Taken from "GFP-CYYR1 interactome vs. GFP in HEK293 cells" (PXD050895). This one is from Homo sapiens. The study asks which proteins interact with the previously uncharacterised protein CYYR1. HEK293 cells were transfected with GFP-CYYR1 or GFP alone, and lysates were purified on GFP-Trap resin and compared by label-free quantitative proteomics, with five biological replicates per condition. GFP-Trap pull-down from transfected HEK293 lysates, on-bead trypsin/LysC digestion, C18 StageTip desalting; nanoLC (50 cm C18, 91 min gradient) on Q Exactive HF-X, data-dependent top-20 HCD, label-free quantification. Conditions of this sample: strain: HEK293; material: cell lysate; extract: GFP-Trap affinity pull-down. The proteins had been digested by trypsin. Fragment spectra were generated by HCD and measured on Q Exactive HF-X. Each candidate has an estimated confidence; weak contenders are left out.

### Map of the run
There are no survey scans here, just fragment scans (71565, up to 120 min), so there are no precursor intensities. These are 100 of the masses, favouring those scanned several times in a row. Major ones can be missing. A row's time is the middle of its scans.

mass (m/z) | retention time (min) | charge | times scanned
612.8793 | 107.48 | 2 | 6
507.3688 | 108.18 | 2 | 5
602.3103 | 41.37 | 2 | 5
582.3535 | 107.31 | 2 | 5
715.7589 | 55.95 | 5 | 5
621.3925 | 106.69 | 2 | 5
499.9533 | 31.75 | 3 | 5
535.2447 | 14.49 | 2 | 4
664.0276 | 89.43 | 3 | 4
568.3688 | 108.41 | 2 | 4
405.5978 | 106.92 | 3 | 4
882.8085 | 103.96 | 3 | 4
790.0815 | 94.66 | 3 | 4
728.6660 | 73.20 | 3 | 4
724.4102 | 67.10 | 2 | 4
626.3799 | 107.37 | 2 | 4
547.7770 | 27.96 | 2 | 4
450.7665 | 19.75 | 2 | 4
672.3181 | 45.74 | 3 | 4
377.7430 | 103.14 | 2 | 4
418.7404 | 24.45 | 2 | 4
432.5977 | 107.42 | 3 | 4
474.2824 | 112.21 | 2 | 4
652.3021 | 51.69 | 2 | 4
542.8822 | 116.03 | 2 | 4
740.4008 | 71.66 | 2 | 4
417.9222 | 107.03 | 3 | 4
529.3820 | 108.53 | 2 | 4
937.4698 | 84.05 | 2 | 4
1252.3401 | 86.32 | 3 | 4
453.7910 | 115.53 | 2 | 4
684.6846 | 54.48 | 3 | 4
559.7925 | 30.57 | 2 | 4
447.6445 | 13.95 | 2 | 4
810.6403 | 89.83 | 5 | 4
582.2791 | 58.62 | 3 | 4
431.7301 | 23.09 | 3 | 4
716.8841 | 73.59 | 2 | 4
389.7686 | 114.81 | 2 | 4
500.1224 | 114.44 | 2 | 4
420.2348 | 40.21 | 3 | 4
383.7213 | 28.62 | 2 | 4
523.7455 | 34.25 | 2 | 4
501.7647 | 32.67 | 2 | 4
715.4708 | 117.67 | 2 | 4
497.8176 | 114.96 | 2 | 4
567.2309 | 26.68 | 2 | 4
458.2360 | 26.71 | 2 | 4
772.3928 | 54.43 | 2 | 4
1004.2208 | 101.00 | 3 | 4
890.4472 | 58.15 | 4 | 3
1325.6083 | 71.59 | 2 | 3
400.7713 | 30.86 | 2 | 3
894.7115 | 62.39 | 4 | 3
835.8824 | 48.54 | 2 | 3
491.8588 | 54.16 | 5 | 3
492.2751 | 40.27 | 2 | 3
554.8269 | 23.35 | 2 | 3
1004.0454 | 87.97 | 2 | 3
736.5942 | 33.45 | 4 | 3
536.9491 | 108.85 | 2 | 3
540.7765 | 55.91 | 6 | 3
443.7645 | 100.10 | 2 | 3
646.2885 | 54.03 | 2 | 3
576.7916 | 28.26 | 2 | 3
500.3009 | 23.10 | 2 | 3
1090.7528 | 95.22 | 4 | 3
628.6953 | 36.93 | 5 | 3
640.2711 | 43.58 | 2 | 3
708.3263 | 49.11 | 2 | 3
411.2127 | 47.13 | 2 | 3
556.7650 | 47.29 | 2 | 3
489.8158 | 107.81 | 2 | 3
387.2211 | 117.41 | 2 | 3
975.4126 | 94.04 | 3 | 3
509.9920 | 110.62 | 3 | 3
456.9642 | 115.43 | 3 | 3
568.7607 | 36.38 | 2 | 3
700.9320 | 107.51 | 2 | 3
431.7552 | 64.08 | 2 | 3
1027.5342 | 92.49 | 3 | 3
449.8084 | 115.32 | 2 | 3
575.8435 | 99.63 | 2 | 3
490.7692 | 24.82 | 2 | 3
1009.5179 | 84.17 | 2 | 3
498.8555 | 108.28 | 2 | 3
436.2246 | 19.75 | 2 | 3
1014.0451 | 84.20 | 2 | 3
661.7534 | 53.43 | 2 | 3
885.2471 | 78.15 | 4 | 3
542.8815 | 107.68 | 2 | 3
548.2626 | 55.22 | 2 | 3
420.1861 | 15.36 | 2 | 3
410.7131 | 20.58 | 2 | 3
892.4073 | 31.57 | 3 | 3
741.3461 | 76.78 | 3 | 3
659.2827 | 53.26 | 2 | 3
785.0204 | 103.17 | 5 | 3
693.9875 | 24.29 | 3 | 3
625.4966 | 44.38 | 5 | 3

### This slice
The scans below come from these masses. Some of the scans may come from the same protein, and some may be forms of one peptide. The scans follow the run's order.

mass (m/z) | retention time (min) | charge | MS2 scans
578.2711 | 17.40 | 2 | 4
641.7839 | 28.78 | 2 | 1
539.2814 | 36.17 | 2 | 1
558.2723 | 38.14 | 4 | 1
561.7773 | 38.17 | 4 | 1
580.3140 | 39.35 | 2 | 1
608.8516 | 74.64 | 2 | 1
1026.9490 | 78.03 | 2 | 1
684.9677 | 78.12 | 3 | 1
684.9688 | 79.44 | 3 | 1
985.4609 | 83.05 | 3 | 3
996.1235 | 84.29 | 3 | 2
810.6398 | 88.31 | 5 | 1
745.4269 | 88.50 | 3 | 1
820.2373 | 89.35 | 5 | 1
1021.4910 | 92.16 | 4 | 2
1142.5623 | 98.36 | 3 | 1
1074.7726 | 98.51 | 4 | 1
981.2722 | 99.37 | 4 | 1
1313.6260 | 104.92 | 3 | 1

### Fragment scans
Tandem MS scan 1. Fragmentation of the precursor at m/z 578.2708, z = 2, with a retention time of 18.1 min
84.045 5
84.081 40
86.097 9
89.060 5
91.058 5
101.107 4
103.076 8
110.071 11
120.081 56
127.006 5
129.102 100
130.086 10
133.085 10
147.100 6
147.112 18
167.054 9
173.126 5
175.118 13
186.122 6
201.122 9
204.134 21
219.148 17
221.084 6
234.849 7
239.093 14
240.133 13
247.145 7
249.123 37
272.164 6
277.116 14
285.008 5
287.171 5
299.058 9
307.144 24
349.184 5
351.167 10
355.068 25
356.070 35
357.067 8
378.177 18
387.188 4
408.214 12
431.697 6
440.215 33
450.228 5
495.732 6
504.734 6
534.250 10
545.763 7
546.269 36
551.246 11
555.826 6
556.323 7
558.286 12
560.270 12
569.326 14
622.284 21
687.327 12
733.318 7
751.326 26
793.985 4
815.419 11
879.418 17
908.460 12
Labelled peaks: y(1) +K = 147.112, y(2) +G = 204.134, y(3) +M(ox) = 351.167, y(5) +AE = 551.246, y(6) +A = 622.284, y(7) +E = 751.326, y(8) +K = 879.418, y(8)++ = 440.215, y(9)++ +E = 504.734, b(2) +FE = 277.116, b(4) +KE = 534.250, y(1)-H2O = 129.102, y(1)-NH3 = 130.086, y(2)-H2O = 186.122, y(3)-CH4SO = 287.171, y(6)-CH4SO = 558.286, y(7)-CH4SO = 687.327, y(7)-H2O = 733.318, y(8)-CH4SO = 815.419, y(8)-CH4SO++ = 408.214, y(8)-NH3++ = 431.697, y(9)-H2O++ = 495.732, a(2) = 249.123, prec-CH4SO++ = 546.269, int. EKE = 387.188, immonium E-H2O = 84.045, immonium K-NH3 = 84.081, immonium K = 101.107, immonium F = 120.081
Peptide: FEKEAAEM(ox)GK
ID confidence: near certain
Other contenders: none in contention
Source protein: Elongation factor 1-alpha 1 (EEF1A1, P68104) (or a close relative)

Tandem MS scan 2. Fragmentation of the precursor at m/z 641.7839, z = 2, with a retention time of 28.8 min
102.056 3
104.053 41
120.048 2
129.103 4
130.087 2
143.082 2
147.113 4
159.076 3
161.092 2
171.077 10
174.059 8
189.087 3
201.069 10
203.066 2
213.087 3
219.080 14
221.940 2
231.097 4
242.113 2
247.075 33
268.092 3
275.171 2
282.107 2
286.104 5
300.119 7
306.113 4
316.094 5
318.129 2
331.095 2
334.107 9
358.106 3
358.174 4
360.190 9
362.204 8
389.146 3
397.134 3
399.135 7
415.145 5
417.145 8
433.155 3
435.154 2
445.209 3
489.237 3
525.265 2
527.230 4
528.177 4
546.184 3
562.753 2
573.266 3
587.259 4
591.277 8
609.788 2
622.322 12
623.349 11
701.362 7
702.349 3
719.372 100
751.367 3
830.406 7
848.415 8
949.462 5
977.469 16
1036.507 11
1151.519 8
Labelled peaks: y(1) +K = 147.113, y(2) +Q = 275.171, y(3) +S = 362.204, y(4) +Y = 525.265, y(5) +P = 622.322, y(6) +P = 719.372, y(6)++ = 360.190, y(7) +E = 848.415, y(8) +T = 949.462, y(10) +DS = 1151.519, b(2) +MD = 247.075, b(3) +S = 334.107, b(4) +T = 435.154, y(1)-H2O = 129.103, y(1)-NH3 = 130.087, y(6)-H2O = 701.362, y(6)-NH3 = 702.349, y(7)-H2O = 830.406, b(3)-H2O = 316.094, b(4)-H2O = 417.145, b(5)-H2O = 546.184, a(2) = 219.080, a(3) = 306.113, int. ST-CO = 161.092, int. ST-H2O = 171.077, int. ST = 189.087, int. DS = 203.066, int. TE-H2O = 213.087, int. TE = 231.097, int. STE-H2O = 300.119, int. STE = 318.129, int. PPY = 358.174, int. DSTE = 433.155, int. PPYS = 445.209, int. PPYSQ = 573.266, immonium E = 102.056, immonium M = 104.053
Peptide: MDSTEPPYSQK
ID confidence: near certain
Other contenders: none in contention
Source protein: Elongation factor 1-alpha 1 (EEF1A1, P68104) (or a close relative)

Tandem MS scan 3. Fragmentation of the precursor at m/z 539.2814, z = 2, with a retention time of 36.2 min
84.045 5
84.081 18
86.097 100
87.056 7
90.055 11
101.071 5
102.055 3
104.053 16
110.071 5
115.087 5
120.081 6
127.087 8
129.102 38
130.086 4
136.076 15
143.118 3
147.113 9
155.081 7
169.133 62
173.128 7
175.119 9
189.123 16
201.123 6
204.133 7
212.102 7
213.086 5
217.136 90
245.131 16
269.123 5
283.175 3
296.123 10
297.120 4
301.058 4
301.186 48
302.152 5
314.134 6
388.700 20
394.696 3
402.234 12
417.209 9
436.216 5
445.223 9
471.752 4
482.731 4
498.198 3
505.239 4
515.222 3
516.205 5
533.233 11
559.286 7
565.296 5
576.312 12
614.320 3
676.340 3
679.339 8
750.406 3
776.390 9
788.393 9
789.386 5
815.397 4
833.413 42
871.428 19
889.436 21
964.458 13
Labelled peaks: y(1) +A = 90.055, y(2) +V = 189.123, b(5) = 576.312, b(7) +PD = 788.393, b(7)++ = 394.696, b(8) +T = 889.436, b(8)++ = 445.223, b(5)-NH3 = 559.286, b(8)-H2O = 871.428, b(8)-H2O++ = 436.216, int. PDT-H2O = 296.123, int. PDT = 314.134, immonium K-NH3 = 84.081, immonium L/I = 86.097, immonium N = 87.056, immonium Y = 136.076
Peptide: KIGYNPDTVA
ID confidence: likely
Other contenders: none in contention
Source protein: Elongation factor 1-alpha 1 (EEF1A1, P68104) (or a close relative), if the peptide is right

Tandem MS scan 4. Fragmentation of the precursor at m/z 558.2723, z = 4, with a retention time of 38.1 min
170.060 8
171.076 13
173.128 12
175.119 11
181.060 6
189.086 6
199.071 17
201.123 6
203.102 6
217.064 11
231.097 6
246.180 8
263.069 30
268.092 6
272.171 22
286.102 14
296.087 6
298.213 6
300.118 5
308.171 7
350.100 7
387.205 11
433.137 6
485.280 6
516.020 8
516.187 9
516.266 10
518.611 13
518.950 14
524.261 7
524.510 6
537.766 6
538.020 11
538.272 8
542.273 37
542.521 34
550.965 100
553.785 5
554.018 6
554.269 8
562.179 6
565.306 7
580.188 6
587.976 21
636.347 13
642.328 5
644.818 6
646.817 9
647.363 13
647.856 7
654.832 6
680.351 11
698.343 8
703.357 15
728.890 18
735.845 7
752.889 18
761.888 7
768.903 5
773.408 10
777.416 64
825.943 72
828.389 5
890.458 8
Labelled peaks: y(2) +VK = 246.180, y(10)++ = 647.363, y(11)++ +Y = 728.890, y(12)++ +P = 777.416, y(12)+++ = 518.611, y(13)++ +P = 825.943, y(13)+++ = 550.965, y(14)++ +E = 890.458, b(2) +M(ox)D = 263.069, b(3) +S = 350.100, b(5) +TE = 580.188, y(12)-NH3++ = 768.903, b(2)-CH4SO = 199.071, b(3)-CH4SO = 286.102, b(4)-H2O = 433.137, b(5)-H2O = 562.179, prec-CH4SO++++ = 542.273, prec-NH3++++ = 554.018, int. ST-H2O = 171.076, int. ST = 189.086, int. TE-CO = 203.102, int. TE = 231.097, y(12)+++ 13C = 518.950, prec-CH4SO++++ 13C = 542.521, prec-NH3++++ 13C = 554.269
Peptide: M(ox)DSTEPPYSQK(me)RYEEIVK
ID confidence: long shot
Other contenders: M(ox)DSTEPPYSQKR(me)YEEIVK (long shot)
Same sequence; the site is what is uncertain.
Source protein: Elongation factor 1-alpha 1 (EEF1A1, P68104) (or a close relative), if the peptide is right

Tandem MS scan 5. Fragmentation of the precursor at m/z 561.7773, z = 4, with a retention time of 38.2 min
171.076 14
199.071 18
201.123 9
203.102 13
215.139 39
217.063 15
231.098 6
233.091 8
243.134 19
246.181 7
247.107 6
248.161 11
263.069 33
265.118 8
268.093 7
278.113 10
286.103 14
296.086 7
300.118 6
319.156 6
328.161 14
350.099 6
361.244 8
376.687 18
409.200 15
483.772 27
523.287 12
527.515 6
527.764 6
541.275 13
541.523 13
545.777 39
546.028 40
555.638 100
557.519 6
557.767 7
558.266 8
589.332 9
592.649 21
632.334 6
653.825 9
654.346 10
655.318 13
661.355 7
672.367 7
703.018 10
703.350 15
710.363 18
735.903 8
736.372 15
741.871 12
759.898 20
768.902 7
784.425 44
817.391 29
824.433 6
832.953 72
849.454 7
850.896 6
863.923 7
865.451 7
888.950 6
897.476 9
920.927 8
Labelled peaks: y(2) +VK = 246.181, y(11)++ = 735.903, y(12)++ +P = 784.425, y(12)+++ = 523.287, y(13)++ +P = 832.953, y(13)+++ = 555.638, y(14)++ +E = 897.476, y(15)+++ +T = 632.334, b(2) +M(ox)D = 263.069, b(3) +S = 350.099, y(13)-NH3++ = 824.433, b(2)-CH4SO = 199.071, b(3)-CH4SO = 286.103, prec-CH4SO++++ = 545.777, prec-NH3++++ = 557.519, prec-CH4SO++++ 13C = 546.028, prec-NH3++++ 13C = 557.767
Peptide: M(ox)DSTEPPYSQKR(me2)YEEIVK
ID confidence: long shot
Other contenders: M(ox)DSTEPPYSQK(me2)RYEEIVK (long shot)
Same sequence; the site is what is uncertain.
Source protein: Elongation factor 1-alpha 1 (EEF1A1, P68104) (or a close relative), if the peptide is right

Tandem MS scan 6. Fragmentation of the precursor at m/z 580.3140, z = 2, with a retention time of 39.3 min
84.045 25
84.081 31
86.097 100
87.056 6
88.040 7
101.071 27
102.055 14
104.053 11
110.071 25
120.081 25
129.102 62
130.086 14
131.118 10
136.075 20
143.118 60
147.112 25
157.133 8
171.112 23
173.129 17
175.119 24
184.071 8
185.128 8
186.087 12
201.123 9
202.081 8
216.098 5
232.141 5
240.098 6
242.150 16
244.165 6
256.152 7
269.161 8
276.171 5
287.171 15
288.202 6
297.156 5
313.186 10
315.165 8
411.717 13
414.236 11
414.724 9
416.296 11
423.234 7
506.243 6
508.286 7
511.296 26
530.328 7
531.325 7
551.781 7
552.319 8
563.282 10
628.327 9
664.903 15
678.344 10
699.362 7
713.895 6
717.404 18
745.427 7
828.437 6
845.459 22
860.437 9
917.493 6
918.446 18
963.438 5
Labelled peaks: y(1) +K = 147.112, y(3) +LR = 416.296, y(4) +D = 531.325, y(5) +W = 717.404, y(6) +Q = 845.459, y(6)++ = 423.234, y(8)++ +GI = 508.286, b(3) +GSG = 202.081, b(4) +I = 315.165, y(1)-H2O = 129.102, y(1)-NH3 = 130.086, y(6)-NH3 = 828.437, y(6)-NH3++ = 414.724, b(3)-H2O = 184.071, b(4)-H2O = 297.156, a(4) = 287.171, immonium Q-NH3 = 84.045, immonium K-NH3 = 84.081, immonium L/I = 86.097, immonium D = 88.040, immonium Q = 101.071
Peptide: GSGIQWDLRK
ID confidence: near certain
Other contenders: none in contention
Source protein: NADH dehydrogenase [ubiquinone] iron-sulfur protein 2, mitochondrial (NDUFS2, O75306)

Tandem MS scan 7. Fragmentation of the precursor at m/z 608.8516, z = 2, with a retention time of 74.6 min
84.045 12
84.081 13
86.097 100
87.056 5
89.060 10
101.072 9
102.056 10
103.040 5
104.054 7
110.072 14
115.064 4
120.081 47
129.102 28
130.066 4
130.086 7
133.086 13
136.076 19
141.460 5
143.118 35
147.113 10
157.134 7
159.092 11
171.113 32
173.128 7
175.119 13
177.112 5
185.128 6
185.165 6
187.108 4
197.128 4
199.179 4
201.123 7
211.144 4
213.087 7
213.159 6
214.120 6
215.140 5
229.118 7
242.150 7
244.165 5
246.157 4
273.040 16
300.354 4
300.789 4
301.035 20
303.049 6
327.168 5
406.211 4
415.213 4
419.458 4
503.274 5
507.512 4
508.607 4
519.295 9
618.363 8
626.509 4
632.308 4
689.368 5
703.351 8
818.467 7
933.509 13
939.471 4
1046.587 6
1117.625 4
Labelled peaks: y(1) +K = 147.113, y(3) +QM = 406.211, y(4) +L = 519.295, y(5) +V = 618.363, y(8) +DSL = 933.509, y(9) +L = 1046.587, y(10) +A = 1117.625, b(2) +VA = 171.113, y(1)-H2O = 129.102, y(1)-NH3 = 130.086, a(2) = 143.118, immonium Q-NH3 = 84.045, immonium K-NH3 = 84.081, immonium L/I = 86.097, immonium Q = 101.072, immonium M = 104.054
Peptide: VALDSLVLQMK
ID confidence: near certain
Other contenders: none in contention
Source protein: Probable ATP-dependent RNA helicase DHX34 (DHX34, Q14147)

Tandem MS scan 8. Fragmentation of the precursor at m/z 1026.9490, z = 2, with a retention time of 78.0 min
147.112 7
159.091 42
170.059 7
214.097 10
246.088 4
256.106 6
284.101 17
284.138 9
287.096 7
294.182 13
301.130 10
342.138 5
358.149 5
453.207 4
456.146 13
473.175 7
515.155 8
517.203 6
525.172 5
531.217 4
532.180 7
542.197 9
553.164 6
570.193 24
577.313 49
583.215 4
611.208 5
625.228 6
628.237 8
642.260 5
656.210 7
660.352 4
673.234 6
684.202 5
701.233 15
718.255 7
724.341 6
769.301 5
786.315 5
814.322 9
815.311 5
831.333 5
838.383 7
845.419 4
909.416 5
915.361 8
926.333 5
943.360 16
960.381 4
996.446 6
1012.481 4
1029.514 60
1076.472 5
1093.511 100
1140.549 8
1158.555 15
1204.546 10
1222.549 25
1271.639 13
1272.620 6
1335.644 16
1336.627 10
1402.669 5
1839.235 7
Labelled peaks: y(1) +K = 147.112, y(2) +F = 294.182, y(4) +PW = 577.313, y(5) +M(ox) = 724.341, y(6) +N = 838.383, y(7) +A = 909.416, y(8) +S = 996.446, y(9) +P = 1093.511, y(10) +E = 1222.549, y(11) +L = 1335.644, b(2) +WN = 301.130, b(3) +G = 358.149, b(4) +D = 473.175, b(6) +NM = 718.255, b(7) +L = 831.333, b(8) +E = 960.381, y(9)-CH4SO = 1029.514, y(9)-NH3 = 1076.472, y(10)-CH4SO = 1158.555, y(10)-H2O = 1204.546, y(11)-CH4SO = 1271.639, y(12)-CH4SO = 1402.669, b(2)-NH3 = 284.101, b(4)-NH3 = 456.146, b(5)-NH3 = 570.193, b(6)-NH3 = 701.233, b(7)-NH3 = 814.322, b(8)-NH3 = 943.360, int. NM = 246.088, int. PW = 284.138, int. NGD = 287.096, int. PSANM(ox) = 517.203, immonium W = 159.091
Peptide: WNGDNMLEPSANM(ox)PWFK
ID confidence: near certain
Other contenders: none in contention
Source protein: Elongation factor 1-alpha 1 (EEF1A1, P68104) (or a close relative)

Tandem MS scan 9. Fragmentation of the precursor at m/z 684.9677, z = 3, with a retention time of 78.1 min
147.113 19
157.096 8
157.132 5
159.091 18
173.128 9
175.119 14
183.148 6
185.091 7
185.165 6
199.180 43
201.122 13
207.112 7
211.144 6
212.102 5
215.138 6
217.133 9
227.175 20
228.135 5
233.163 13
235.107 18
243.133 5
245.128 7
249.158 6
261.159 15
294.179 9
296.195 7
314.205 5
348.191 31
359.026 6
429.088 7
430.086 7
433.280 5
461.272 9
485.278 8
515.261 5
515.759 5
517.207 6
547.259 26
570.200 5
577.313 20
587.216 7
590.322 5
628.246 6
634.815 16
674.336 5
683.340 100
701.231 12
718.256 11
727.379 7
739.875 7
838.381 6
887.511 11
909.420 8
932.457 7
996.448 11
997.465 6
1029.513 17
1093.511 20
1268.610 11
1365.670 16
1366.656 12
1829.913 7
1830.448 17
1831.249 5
Same neutral mass as scan 8, in a different charge state and at about the same time. Recurring here: that scan's b(6), y(1), y(2), y(4), y(6), y(7), y(8) and y(9).
Labelled peaks: y(1) +K = 147.113, y(2) +F = 294.179, y(4) +PW = 577.313, y(6) +NM(ox) = 838.381, y(7) +A = 909.420, y(8) +S = 996.448, y(9) +P = 1093.511, y(9)++ = 547.259, b(5) = 587.216, b(6) +M = 718.256, y(8)-CH4SO = 932.457, y(9)-CH4SO = 1029.513, y(9)-CH4SO++ = 515.261, b(5)-NH3 = 570.200, b(6)-NH3 = 701.231, int. PSANM(ox) = 517.207, immonium W = 159.091, y(9)-CH4SO++ 13C = 515.759
Peptide: WNGDNMLEPSANM(ox)PWFK
ID confidence: near certain
Other contenders: none in contention
Source protein: Elongation factor 1-alpha 1 (EEF1A1, P68104) (or a close relative)

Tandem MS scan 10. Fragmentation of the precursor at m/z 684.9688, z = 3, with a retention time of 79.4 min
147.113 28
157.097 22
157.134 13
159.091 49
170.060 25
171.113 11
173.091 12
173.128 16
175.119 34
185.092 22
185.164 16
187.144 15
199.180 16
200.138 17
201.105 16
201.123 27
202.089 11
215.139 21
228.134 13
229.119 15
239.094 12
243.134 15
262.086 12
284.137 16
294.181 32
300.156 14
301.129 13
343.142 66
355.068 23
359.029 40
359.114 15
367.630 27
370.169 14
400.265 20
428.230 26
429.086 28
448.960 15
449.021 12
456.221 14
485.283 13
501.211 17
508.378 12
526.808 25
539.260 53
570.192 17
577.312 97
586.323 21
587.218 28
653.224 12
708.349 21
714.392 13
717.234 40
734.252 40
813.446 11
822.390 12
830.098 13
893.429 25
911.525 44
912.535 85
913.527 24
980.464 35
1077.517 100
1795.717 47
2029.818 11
Same neutral mass as scan 8, in a different charge state. A modification may sit on another residue here, which would move the fragments between the two sites. Shared peaks include scan 8's b(2), y(1), y(2) and y(4).
Labelled peaks: y(1) +K = 147.113, y(2) +F = 294.181, y(4) +PW = 577.312, y(5) +M = 708.349, y(6) +N = 822.390, y(7) +A = 893.429, y(8) +S = 980.464, y(9) +P = 1077.517, y(9)++ = 539.260, b(2) +WN = 301.129, b(5) +GDN = 587.218, b(6) +M(ox) = 734.252, b(5)-NH3 = 570.192, b(6)-NH3 = 717.234, int. NMP = 343.142, int. PSAN = 370.169, int. PSANM = 501.211, immonium W = 159.091
Peptide: WNGDNM(ox)LEPSANMPWFK
ID confidence: near certain
Other contenders: none in contention
Source protein: Elongation factor 1-alpha 1 (EEF1A1, P68104) (or a close relative)

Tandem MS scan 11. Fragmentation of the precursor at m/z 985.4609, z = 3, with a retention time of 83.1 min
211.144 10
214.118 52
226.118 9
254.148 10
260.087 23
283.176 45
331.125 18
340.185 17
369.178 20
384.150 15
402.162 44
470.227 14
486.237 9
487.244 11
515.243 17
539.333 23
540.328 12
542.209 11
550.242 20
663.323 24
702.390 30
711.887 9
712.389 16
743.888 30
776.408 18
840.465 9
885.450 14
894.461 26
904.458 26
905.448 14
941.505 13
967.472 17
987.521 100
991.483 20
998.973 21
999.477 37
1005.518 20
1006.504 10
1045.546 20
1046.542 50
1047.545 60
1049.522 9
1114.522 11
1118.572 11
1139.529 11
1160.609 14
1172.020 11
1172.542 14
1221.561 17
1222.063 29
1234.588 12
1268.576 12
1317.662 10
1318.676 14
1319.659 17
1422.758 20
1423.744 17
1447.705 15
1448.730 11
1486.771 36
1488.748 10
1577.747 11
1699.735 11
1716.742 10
Labelled peaks: y(5) = 539.333, y(6) +Y = 702.390, y(8) +SD = 904.458, b(3) +SGD = 260.087, b(4) +A = 331.125, b(5) +A = 402.162, b(6) +I = 515.243, y(23)-NH3++ = 1268.576, b(5)-H2O = 384.150
Peptide: SGDAAIVDM(ox)VPGKPMCVESFSDYPPLGR
ID confidence: toss-up
Other contenders: SGDAAIVDMVPGKPM(ox)CVESFSDYPPLGR (toss-up)
Same sequence; the site is what is uncertain.
Source protein: Elongation factor 1-alpha 1 (EEF1A1, P68104) (or a close relative)

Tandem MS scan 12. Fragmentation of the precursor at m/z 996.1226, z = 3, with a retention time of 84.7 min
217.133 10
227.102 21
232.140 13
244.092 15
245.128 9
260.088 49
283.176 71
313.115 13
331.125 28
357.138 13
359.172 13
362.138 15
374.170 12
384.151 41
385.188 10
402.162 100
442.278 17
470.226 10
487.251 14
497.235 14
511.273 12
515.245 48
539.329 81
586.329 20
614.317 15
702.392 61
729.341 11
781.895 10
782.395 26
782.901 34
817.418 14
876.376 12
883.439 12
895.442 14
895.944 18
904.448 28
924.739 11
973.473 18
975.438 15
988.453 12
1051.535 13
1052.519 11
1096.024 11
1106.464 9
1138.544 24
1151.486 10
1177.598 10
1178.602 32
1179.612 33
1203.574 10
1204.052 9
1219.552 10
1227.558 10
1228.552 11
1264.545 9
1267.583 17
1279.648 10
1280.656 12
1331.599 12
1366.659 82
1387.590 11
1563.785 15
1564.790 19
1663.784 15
Labelled peaks: y(2) +GR = 232.140, y(4) +PL = 442.278, y(5) +P = 539.329, y(6) +Y = 702.392, y(7) +D = 817.418, y(8) +S = 904.448, y(10) +SF = 1138.544, y(11) +E = 1267.583, y(12) +V = 1366.659, b(3) +SGD = 260.088, b(4) +A = 331.125, b(5) +A = 402.162, b(6) +I = 515.245, b(7) +V = 614.317, b(8) +D = 729.341, b(9) +M(ox) = 876.376, b(10) +V = 975.438, y(22)-H2O++ = 1227.558, b(4)-H2O = 313.115, b(5)-H2O = 384.151, b(6)-H2O = 497.235, b(24)-NH3++ = 1264.545, a(6) = 487.251, int. GDA = 244.092, int. PGK = 283.176, int. VDM(ox) = 362.138
Peptide: SGDAAIVDM(ox)VPGKPMC(diox)VESFSDYPPLGR
ID confidence: toss-up
Other contenders: SGDAAIVDM(ox)VPGKPM(diox)CVESFSDYPPLGR (long shot)
Same sequence; the site is what is uncertain.
Source protein: Elongation factor 1-alpha 1 (EEF1A1, P68104) (or a close relative), if the peptide is right

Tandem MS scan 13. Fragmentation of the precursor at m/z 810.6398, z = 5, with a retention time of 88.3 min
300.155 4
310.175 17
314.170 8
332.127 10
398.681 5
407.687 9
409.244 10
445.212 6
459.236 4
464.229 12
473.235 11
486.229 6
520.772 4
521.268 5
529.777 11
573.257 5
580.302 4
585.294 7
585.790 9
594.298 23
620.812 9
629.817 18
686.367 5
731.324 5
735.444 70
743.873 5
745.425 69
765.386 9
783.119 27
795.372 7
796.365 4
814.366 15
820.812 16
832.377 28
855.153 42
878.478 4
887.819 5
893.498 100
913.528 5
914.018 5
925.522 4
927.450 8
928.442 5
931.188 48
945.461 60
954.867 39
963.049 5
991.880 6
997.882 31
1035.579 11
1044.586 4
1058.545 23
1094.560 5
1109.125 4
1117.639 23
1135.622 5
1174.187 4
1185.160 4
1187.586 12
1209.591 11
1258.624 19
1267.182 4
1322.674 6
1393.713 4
Labelled peaks: y(2) +YK = 310.175, y(3) +V = 409.244, y(12)++ = 735.444, y(19)++ = 1117.639, y(19)+++ = 745.425, y(20)++ +L = 1174.187, y(20)+++ = 783.119, y(21)+++ +I = 820.812, y(22)+++ +C = 855.153, y(23)+++ +D = 893.498, y(24)+++ +L = 931.188, y(25)+++ +A = 954.867, y(26)+++ +E = 997.882, y(27)+++ +L = 1035.579, b(5) = 486.229, b(6) +S = 573.257, b(8) +GT = 731.324, b(9) +T = 832.377, b(10) +L = 945.461, b(10)++ = 473.235, b(11) +L = 1058.545, b(11)++ = 529.777, b(12) +E = 1187.586, b(12)++ = 594.298, b(13) +A = 1258.624, b(13)++ = 629.817, b(15)++ +LD = 743.873, b(16)++ +C = 795.372, y(19)-NH3++ = 1109.125, b(9)-H2O = 814.366, b(9)-H2O++ = 407.687, b(10)-H2O = 927.450, b(10)-NH3 = 928.442, b(10)-H2O++ = 464.229, b(11)-H2O++ = 520.772, b(11)-NH3++ = 521.268, b(12)-H2O++ = 585.294, b(12)-NH3++ = 585.790, b(13)-H2O++ = 620.812, int. ALD = 300.155, int. LEA = 314.170, int. LDC = 332.127, int. LDCI = 445.212
Peptide: KDGNASGTTLLEALDCILPPTRPTDKPLRLPLQDVYK
ID confidence: very likely
Other contenders: none in contention
Source protein: Elongation factor 1-alpha 1 (EEF1A1, P68104) (or a close relative)

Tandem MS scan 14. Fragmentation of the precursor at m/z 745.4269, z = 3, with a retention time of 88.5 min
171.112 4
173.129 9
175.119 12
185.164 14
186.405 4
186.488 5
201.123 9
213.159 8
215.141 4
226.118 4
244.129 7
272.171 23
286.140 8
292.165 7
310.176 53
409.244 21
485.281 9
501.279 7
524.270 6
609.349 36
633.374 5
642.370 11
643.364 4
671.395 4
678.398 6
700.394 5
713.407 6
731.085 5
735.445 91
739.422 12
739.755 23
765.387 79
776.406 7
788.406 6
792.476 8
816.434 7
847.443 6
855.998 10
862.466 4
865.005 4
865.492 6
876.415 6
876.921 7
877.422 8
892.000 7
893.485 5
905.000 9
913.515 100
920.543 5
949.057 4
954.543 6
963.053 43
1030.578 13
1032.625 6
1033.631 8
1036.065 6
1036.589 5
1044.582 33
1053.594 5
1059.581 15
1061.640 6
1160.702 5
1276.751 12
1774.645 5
Labelled peaks: y(2) +YK = 310.176, y(3) +V = 409.244, y(4) +D = 524.270, y(7) +PLQ = 862.466, y(11)++ = 671.395, y(15)++ = 892.000, b(7) = 765.387, b(8) +K = 893.485, b(15)++ = 855.998, b(16)++ +D = 913.515, b(17)++ +V = 963.053, b(18)++ +Y = 1044.582, y(2)-H2O = 292.165, b(12)-NH3++ = 678.398, b(16)-NH3++ = 905.000, b(17)-NH3++ = 954.543, b(18)-NH3++ = 1036.065, a(8) = 865.492, prec-H2O+++ = 739.422, prec-NH3+++ = 739.755, int. DK = 244.129
Peptide: PPTRPTDKPLRLPLQDVYK
ID confidence: near certain
Other contenders: none in contention
Source protein: Elongation factor 1-alpha 1 (EEF1A1, P68104) (or a close relative)

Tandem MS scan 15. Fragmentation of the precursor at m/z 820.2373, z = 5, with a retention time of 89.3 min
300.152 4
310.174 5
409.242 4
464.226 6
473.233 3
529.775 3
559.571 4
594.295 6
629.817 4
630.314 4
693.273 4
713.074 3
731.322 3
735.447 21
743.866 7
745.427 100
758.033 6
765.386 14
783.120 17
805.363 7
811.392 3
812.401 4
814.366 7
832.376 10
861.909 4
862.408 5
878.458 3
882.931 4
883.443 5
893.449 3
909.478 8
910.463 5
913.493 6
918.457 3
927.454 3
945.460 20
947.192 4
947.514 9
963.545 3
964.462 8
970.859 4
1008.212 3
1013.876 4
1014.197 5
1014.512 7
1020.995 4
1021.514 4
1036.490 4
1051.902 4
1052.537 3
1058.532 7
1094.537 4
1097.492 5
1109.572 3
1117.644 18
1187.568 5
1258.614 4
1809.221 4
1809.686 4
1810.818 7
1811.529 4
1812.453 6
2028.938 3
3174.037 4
Labelled peaks: y(2) +YK = 310.174, y(3) +V = 409.242, y(12)++ = 735.447, y(18)+++ = 713.074, y(19)++ +P = 1117.644, y(19)+++ = 745.427, y(20)+++ +L = 783.120, y(23)+++ +DC(triox)I = 909.478, y(24)+++ +L = 947.192, y(25)+++ +A = 970.859, y(26)+++ +E = 1013.876, b(8) = 731.322, b(9) +T = 832.376, b(10) +L = 945.460, b(10)++ = 473.233, b(11) +L = 1058.532, b(11)++ = 529.775, b(12) +E = 1187.568, b(12)++ = 594.295, b(13) +A = 1258.614, b(13)++ = 629.817, b(15)++ +LD = 743.866, b(9)-H2O = 814.366, b(10)-H2O = 927.454, b(10)-H2O++ = 464.226, b(20)-NH3++ = 1020.995, int. ALD = 300.152, b(13)++ 13C = 630.314
Peptide: KDGNASGTTLLEALDC(triox)ILPPTRPTDKPLRLPLQDVYK
ID confidence: long shot
Other contenders: none in contention
Source protein: Elongation factor 1-alpha 1 (EEF1A1, P68104) (or a close relative), if the peptide is right

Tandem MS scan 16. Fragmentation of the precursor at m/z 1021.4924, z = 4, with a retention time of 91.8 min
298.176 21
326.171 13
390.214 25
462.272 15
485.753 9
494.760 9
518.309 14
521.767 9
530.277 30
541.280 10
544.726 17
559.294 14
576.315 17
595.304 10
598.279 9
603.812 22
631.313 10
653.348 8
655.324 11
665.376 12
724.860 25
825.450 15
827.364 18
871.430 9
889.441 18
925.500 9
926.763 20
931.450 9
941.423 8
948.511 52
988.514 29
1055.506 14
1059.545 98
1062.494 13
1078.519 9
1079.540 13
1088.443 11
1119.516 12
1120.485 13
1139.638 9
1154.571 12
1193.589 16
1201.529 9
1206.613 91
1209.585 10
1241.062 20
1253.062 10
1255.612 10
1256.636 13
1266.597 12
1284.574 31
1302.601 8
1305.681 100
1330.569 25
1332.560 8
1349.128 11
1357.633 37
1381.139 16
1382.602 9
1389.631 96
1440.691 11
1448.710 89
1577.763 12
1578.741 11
Labelled peaks: y(3) +GWK = 390.214, y(4) +K = 518.309, y(5) +F = 665.376, y(7) +PW = 948.511, y(8) +M = 1079.540, y(9) +N = 1193.589, y(12) +PSA = 1448.710, y(12)++ = 724.860, y(13) +E = 1577.763, y(18)++ = 1062.494, y(19)++ +N = 1119.516, y(21)++ +GW = 1241.062, y(22)++ +S = 1284.574, y(24)++ +PI = 1389.631, y(24)+++ = 926.763, b(4) = 462.272, b(5) +N = 576.315, b(8) +PDT = 889.441, b(9) +V = 988.514, b(9)++ = 494.760, b(10) +A = 1059.545, b(10)++ = 530.277, b(11) +F = 1206.613, b(11)++ = 603.812, b(12) +V = 1305.681, b(12)++ = 653.348, y(24)-NH3++ = 1381.139, b(5)-NH3 = 559.294, b(8)-H2O = 871.430, b(9)-H2O++ = 485.753, b(10)-NH3++ = 521.767, b(11)-NH3++ = 595.304, b(25)-H2O++ = 1357.633, int. PIS = 298.176, int. PISGW = 541.280, int. PDTVAF = 631.313, int. PISGWN = 655.324
Peptide: KIGYNPDTVAFVPISGWNGDNM(ox)LEPSANMPWFKGWK
ID confidence: near certain
Other contenders: none in contention
Source protein: Elongation factor 1-alpha 1 (EEF1A1, P68104) (or a close relative)
Likely also present: NIILEEGKEILVGDVGQTVDDPYATFVK, 3+, precursor 1021.53. Ions: y(7) = 825.450, y(9) = 1055.506, b(10) = 1139.638, y(10) = 1154.571

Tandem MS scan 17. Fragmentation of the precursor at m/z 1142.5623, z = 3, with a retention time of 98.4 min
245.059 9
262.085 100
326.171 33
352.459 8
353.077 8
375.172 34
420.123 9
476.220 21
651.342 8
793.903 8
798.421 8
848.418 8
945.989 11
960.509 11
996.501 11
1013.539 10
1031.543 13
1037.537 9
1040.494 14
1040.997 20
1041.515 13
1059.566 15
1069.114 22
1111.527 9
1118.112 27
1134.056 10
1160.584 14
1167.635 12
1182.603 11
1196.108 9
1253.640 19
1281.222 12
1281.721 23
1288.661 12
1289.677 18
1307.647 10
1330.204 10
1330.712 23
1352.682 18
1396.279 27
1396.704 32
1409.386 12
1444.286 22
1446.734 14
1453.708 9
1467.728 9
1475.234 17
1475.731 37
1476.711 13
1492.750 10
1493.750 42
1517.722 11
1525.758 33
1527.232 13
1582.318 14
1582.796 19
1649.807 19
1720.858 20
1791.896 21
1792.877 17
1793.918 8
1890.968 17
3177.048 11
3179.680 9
Labelled peaks: y(9) = 960.509, y(10) +A = 1031.543, y(11) +E = 1160.584, y(12) +F = 1307.647, y(14) +GE = 1493.750, y(16) +GV = 1649.807, y(17) +A = 1720.858, y(18) +A = 1791.896, y(19) +V = 1890.968, y(19)++ = 945.989, y(26)++ = 1288.661, y(27)++ +Q = 1352.682, y(29)++ +TS = 1446.734, y(30)++ +G = 1475.234, y(31)++ +T = 1525.758, y(32)++ +I = 1582.318, b(2) +NM(ox) = 262.085, b(3) +I = 375.172, b(4) +T = 476.220, y(10)-H2O = 1013.539, y(12)-H2O = 1289.677, y(14)-H2O = 1475.731, y(14)-NH3 = 1476.711, b(2)-NH3 = 245.059, b(15)-NH3 = 1517.722
Peptide: NM(ox)ITGTSQADCAVLIVAAGVGEFEAGISKNGQTR at M+1
ID confidence: very likely
Other contenders: none in contention
Source protein: Elongation factor 1-alpha 1 (EEF1A1, P68104) (or a close relative)

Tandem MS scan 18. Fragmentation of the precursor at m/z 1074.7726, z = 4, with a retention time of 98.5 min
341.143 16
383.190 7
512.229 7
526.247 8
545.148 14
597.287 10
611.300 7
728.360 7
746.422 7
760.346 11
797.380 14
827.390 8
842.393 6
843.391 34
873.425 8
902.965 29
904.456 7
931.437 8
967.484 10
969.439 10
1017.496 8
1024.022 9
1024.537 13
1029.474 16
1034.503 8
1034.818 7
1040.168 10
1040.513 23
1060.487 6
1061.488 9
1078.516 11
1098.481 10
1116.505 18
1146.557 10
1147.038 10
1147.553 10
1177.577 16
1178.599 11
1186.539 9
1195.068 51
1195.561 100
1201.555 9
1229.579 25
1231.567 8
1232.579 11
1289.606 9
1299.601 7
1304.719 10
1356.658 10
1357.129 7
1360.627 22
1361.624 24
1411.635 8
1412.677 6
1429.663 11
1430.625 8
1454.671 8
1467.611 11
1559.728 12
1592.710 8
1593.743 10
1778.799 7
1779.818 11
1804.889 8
Labelled peaks: y(6) = 746.422, y(10) = 1304.719, y(15) = 1804.889, y(15)++ = 902.965, y(16)++ +E = 967.484, y(17)++ +L = 1024.022, y(19)++ +NM = 1146.557, y(21)++ +GD = 1232.579, y(22)++ +N = 1289.606, y(25)++ +SGW = 1454.671, y(27)++ +PI = 1559.728, y(27)+++ = 1040.168, b(9) = 931.437, b(10) +F = 1078.516, b(11) +V = 1177.577, y(20)-H2O++ = 1195.068, y(20)-NH3++ = 1195.561, b(8)-H2O = 842.393, b(8)-NH3 = 843.391, b(10)-H2O = 1060.487, b(10)-NH3 = 1061.488
Peptide: IGYNPDTVAFVPISGWNGDNMLEPSANMPWFKGWKVTR at M+1
ID confidence: very likely
Other contenders: IGYNPDTVAFVPISGWN(deam)GDNMLEPSANMPWFKGWKVTR (long shot)
The extra dalton could be deamidation or an isotope peak.
Source protein: Elongation factor 1-alpha 1 (EEF1A1, P68104) (or a close relative)

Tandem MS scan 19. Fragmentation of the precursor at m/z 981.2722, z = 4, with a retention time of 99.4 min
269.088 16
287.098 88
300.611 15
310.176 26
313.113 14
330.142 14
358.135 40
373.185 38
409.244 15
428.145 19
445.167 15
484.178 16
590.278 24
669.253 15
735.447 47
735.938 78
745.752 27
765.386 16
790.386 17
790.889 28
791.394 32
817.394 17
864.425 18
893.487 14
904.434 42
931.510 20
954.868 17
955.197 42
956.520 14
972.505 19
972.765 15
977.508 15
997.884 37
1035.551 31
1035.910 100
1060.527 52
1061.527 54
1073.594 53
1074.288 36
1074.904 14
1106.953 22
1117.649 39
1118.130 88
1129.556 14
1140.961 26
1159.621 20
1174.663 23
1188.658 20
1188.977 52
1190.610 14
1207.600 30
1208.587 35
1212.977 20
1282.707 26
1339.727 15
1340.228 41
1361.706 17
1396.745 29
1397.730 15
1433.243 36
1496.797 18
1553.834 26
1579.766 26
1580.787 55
Labelled peaks: y(2) +YK = 310.176, y(3) +V = 409.244, y(12)++ = 735.938, y(19)++ = 1118.130, y(19)+++ = 745.752, y(20)++ +L = 1174.663, y(22)++ +CI = 1282.707, y(23)++ +D = 1340.228, y(24)++ +L = 1396.745, y(24)+++ = 931.510, y(25)+++ +A = 955.197, y(26)++ +E = 1496.797, y(27)+++ +L = 1035.910, y(28)+++ +L = 1073.594, y(30)+++ +TT = 1140.961, y(32)+++ +SG = 1188.977, b(3) +DGN = 287.098, b(4) +A = 358.135, b(5) +S = 445.167, b(3)-H2O = 269.088, b(5)-NH3 = 428.145, b(6)-H2O = 484.178, b(21)-NH3++ = 1061.527, a(4) = 330.142
Peptide: DGNASGTTLLEALDCILPPTRPTDKPLRLPLQ(deam)DVYK
ID confidence: likely
Other contenders: none in contention
Source protein: Elongation factor 1-alpha 1 (EEF1A1, P68104) (or a close relative), if the peptide is right

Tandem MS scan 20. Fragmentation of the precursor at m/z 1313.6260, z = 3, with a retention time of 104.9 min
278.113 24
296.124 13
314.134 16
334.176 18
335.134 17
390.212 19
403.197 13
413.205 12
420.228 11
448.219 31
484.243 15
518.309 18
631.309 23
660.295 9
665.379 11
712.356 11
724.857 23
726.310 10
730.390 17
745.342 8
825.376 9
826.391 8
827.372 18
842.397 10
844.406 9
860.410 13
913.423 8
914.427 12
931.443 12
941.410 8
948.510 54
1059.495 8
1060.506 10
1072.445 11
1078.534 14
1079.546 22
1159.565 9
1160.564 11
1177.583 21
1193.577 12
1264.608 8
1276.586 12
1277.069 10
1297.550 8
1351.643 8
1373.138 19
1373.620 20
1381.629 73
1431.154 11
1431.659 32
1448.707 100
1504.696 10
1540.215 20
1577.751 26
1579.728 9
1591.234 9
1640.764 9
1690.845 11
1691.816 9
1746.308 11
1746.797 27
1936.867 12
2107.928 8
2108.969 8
Relative to scan 16, this peptide measures about 144.08 Da lighter. The peaks in common include that scan's y(4), y(5), y(7), y(8), y(9), y(12), y(12)++ and y(13).
Labelled peaks: y(3) +GWK = 390.212, y(4) +K = 518.309, y(5) +F = 665.379, y(7) +PW = 948.510, y(8) +M = 1079.546, y(9) +N = 1193.577, y(10) +A = 1264.608, y(11) +S = 1351.643, y(12) +P = 1448.707, y(12)++ = 724.857, y(13) +E = 1577.751, y(14) +L = 1690.845, y(18) = 2107.928, y(22)++ = 1276.586, y(24)++ +PI = 1381.629, y(25)++ +V = 1431.154, y(26)++ +F = 1504.696, y(27)++ +A = 1540.215, y(31)++ = 1746.308, b(3) +IGY = 334.176, b(4) +N = 448.219, b(6) +PD = 660.295, b(8) +TV = 860.410, b(9) +A = 931.443, b(10) +F = 1078.534, b(11) +V = 1177.583, y(12)-NH3 = 1431.659, y(24)-NH3++ = 1373.138, b(8)-H2O = 842.397, b(9)-H2O = 913.423, b(9)-NH3 = 914.427, b(10)-H2O = 1060.506, b(11)-H2O = 1159.565, b(11)-NH3 = 1160.564, int. YN = 278.113, int. PDT-H2O = 296.124, int. PDT = 314.134, int. GYN = 335.134, int. PDTVAF = 631.309, y(31)++ 13C = 1746.797
Peptide: IGYNPDTVAFVPISGWNGDNMLEPSANMPWFKGWK
ID confidence: near certain
Other contenders: none in contention
Source protein: Elongation factor 1-alpha 1 (EEF1A1, P68104) (or a close relative)

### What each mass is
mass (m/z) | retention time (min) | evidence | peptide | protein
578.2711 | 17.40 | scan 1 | FEKEAAEM(ox)GK | EEF1A1 (or a close relative)
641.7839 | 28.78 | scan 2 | MDSTEPPYSQK | EEF1A1 (or a close relative)
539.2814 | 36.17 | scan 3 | KIGYNPDTVA (uncertain) | EEF1A1 (or a close relative), if the peptide is right
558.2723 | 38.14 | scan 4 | M(ox)DSTEPPYSQK(me)RYEEIVK (only a guess) | EEF1A1 (or a close relative), if the peptide is right
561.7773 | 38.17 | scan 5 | M(ox)DSTEPPYSQKR(me2)YEEIVK (only a guess) | EEF1A1 (or a close relative), if the peptide is right
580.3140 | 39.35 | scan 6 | GSGIQWDLRK | NDUFS2
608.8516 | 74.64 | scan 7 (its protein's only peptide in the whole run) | VALDSLVLQMK | DHX34 (rests on one peptide)
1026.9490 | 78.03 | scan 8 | WNGDNMLEPSANM(ox)PWFK | EEF1A1 (or a close relative)
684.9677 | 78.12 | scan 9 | WNGDNMLEPSANM(ox)PWFK | EEF1A1 (or a close relative)
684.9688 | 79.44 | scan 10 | WNGDNM(ox)LEPSANMPWFK | EEF1A1 (or a close relative)
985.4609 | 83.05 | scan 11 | SGDAAIVDM(ox)VPGKPMCVESFSDYPPLGR (site uncertain) | EEF1A1 (or a close relative)
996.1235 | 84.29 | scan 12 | SGDAAIVDM(ox)VPGKPMC(diox)VESFSDYPPLGR (only a guess) | EEF1A1 (or a close relative), if the peptide is right
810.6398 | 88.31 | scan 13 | KDGNASGTTLLEALDCILPPTRPTDKPLRLPLQDVYK | EEF1A1 (or a close relative)
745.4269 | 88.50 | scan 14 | PPTRPTDKPLRLPLQDVYK | EEF1A1 (or a close relative)
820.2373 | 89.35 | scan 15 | KDGNASGTTLLEALDC(triox)ILPPTRPTDKPLRLPLQDVYK (only a guess) | EEF1A1 (or a close relative), if the peptide is right
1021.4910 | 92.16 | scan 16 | KIGYNPDTVAFVPISGWNGDNM(ox)LEPSANMPWFKGWK | EEF1A1 (or a close relative)
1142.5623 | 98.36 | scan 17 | NM(ox)ITGTSQADCAVLIVAAGVGEFEAGISKNGQTR at M+1 | EEF1A1 (or a close relative)
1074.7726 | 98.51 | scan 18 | IGYNPDTVAFVPISGWNGDNMLEPSANMPWFKGWKVTR at M+1 | EEF1A1 (or a close relative)
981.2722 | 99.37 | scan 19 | DGNASGTTLLEALDCILPPTRPTDKPLRLPLQ(deam)DVYK (uncertain) | EEF1A1 (or a close relative), if the peptide is right
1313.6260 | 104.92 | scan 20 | IGYNPDTVAFVPISGWNGDNMLEPSANMPWFKGWK | EEF1A1 (or a close relative)

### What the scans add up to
- Scans 1, 2, 8, 9, 10, 11, 13, 14, 16, 17, 18 and 20: 10 peptides of Elongation factor 1-alpha 1 (EEF1A1, P68104). These scans cover residues 42-51, 101-134, 155-165, 180-255 and 396-423 of its 462 residues. Each could also come from a close relative. Scans 3, 4, 5, 12, 15 and 19 may belong here too.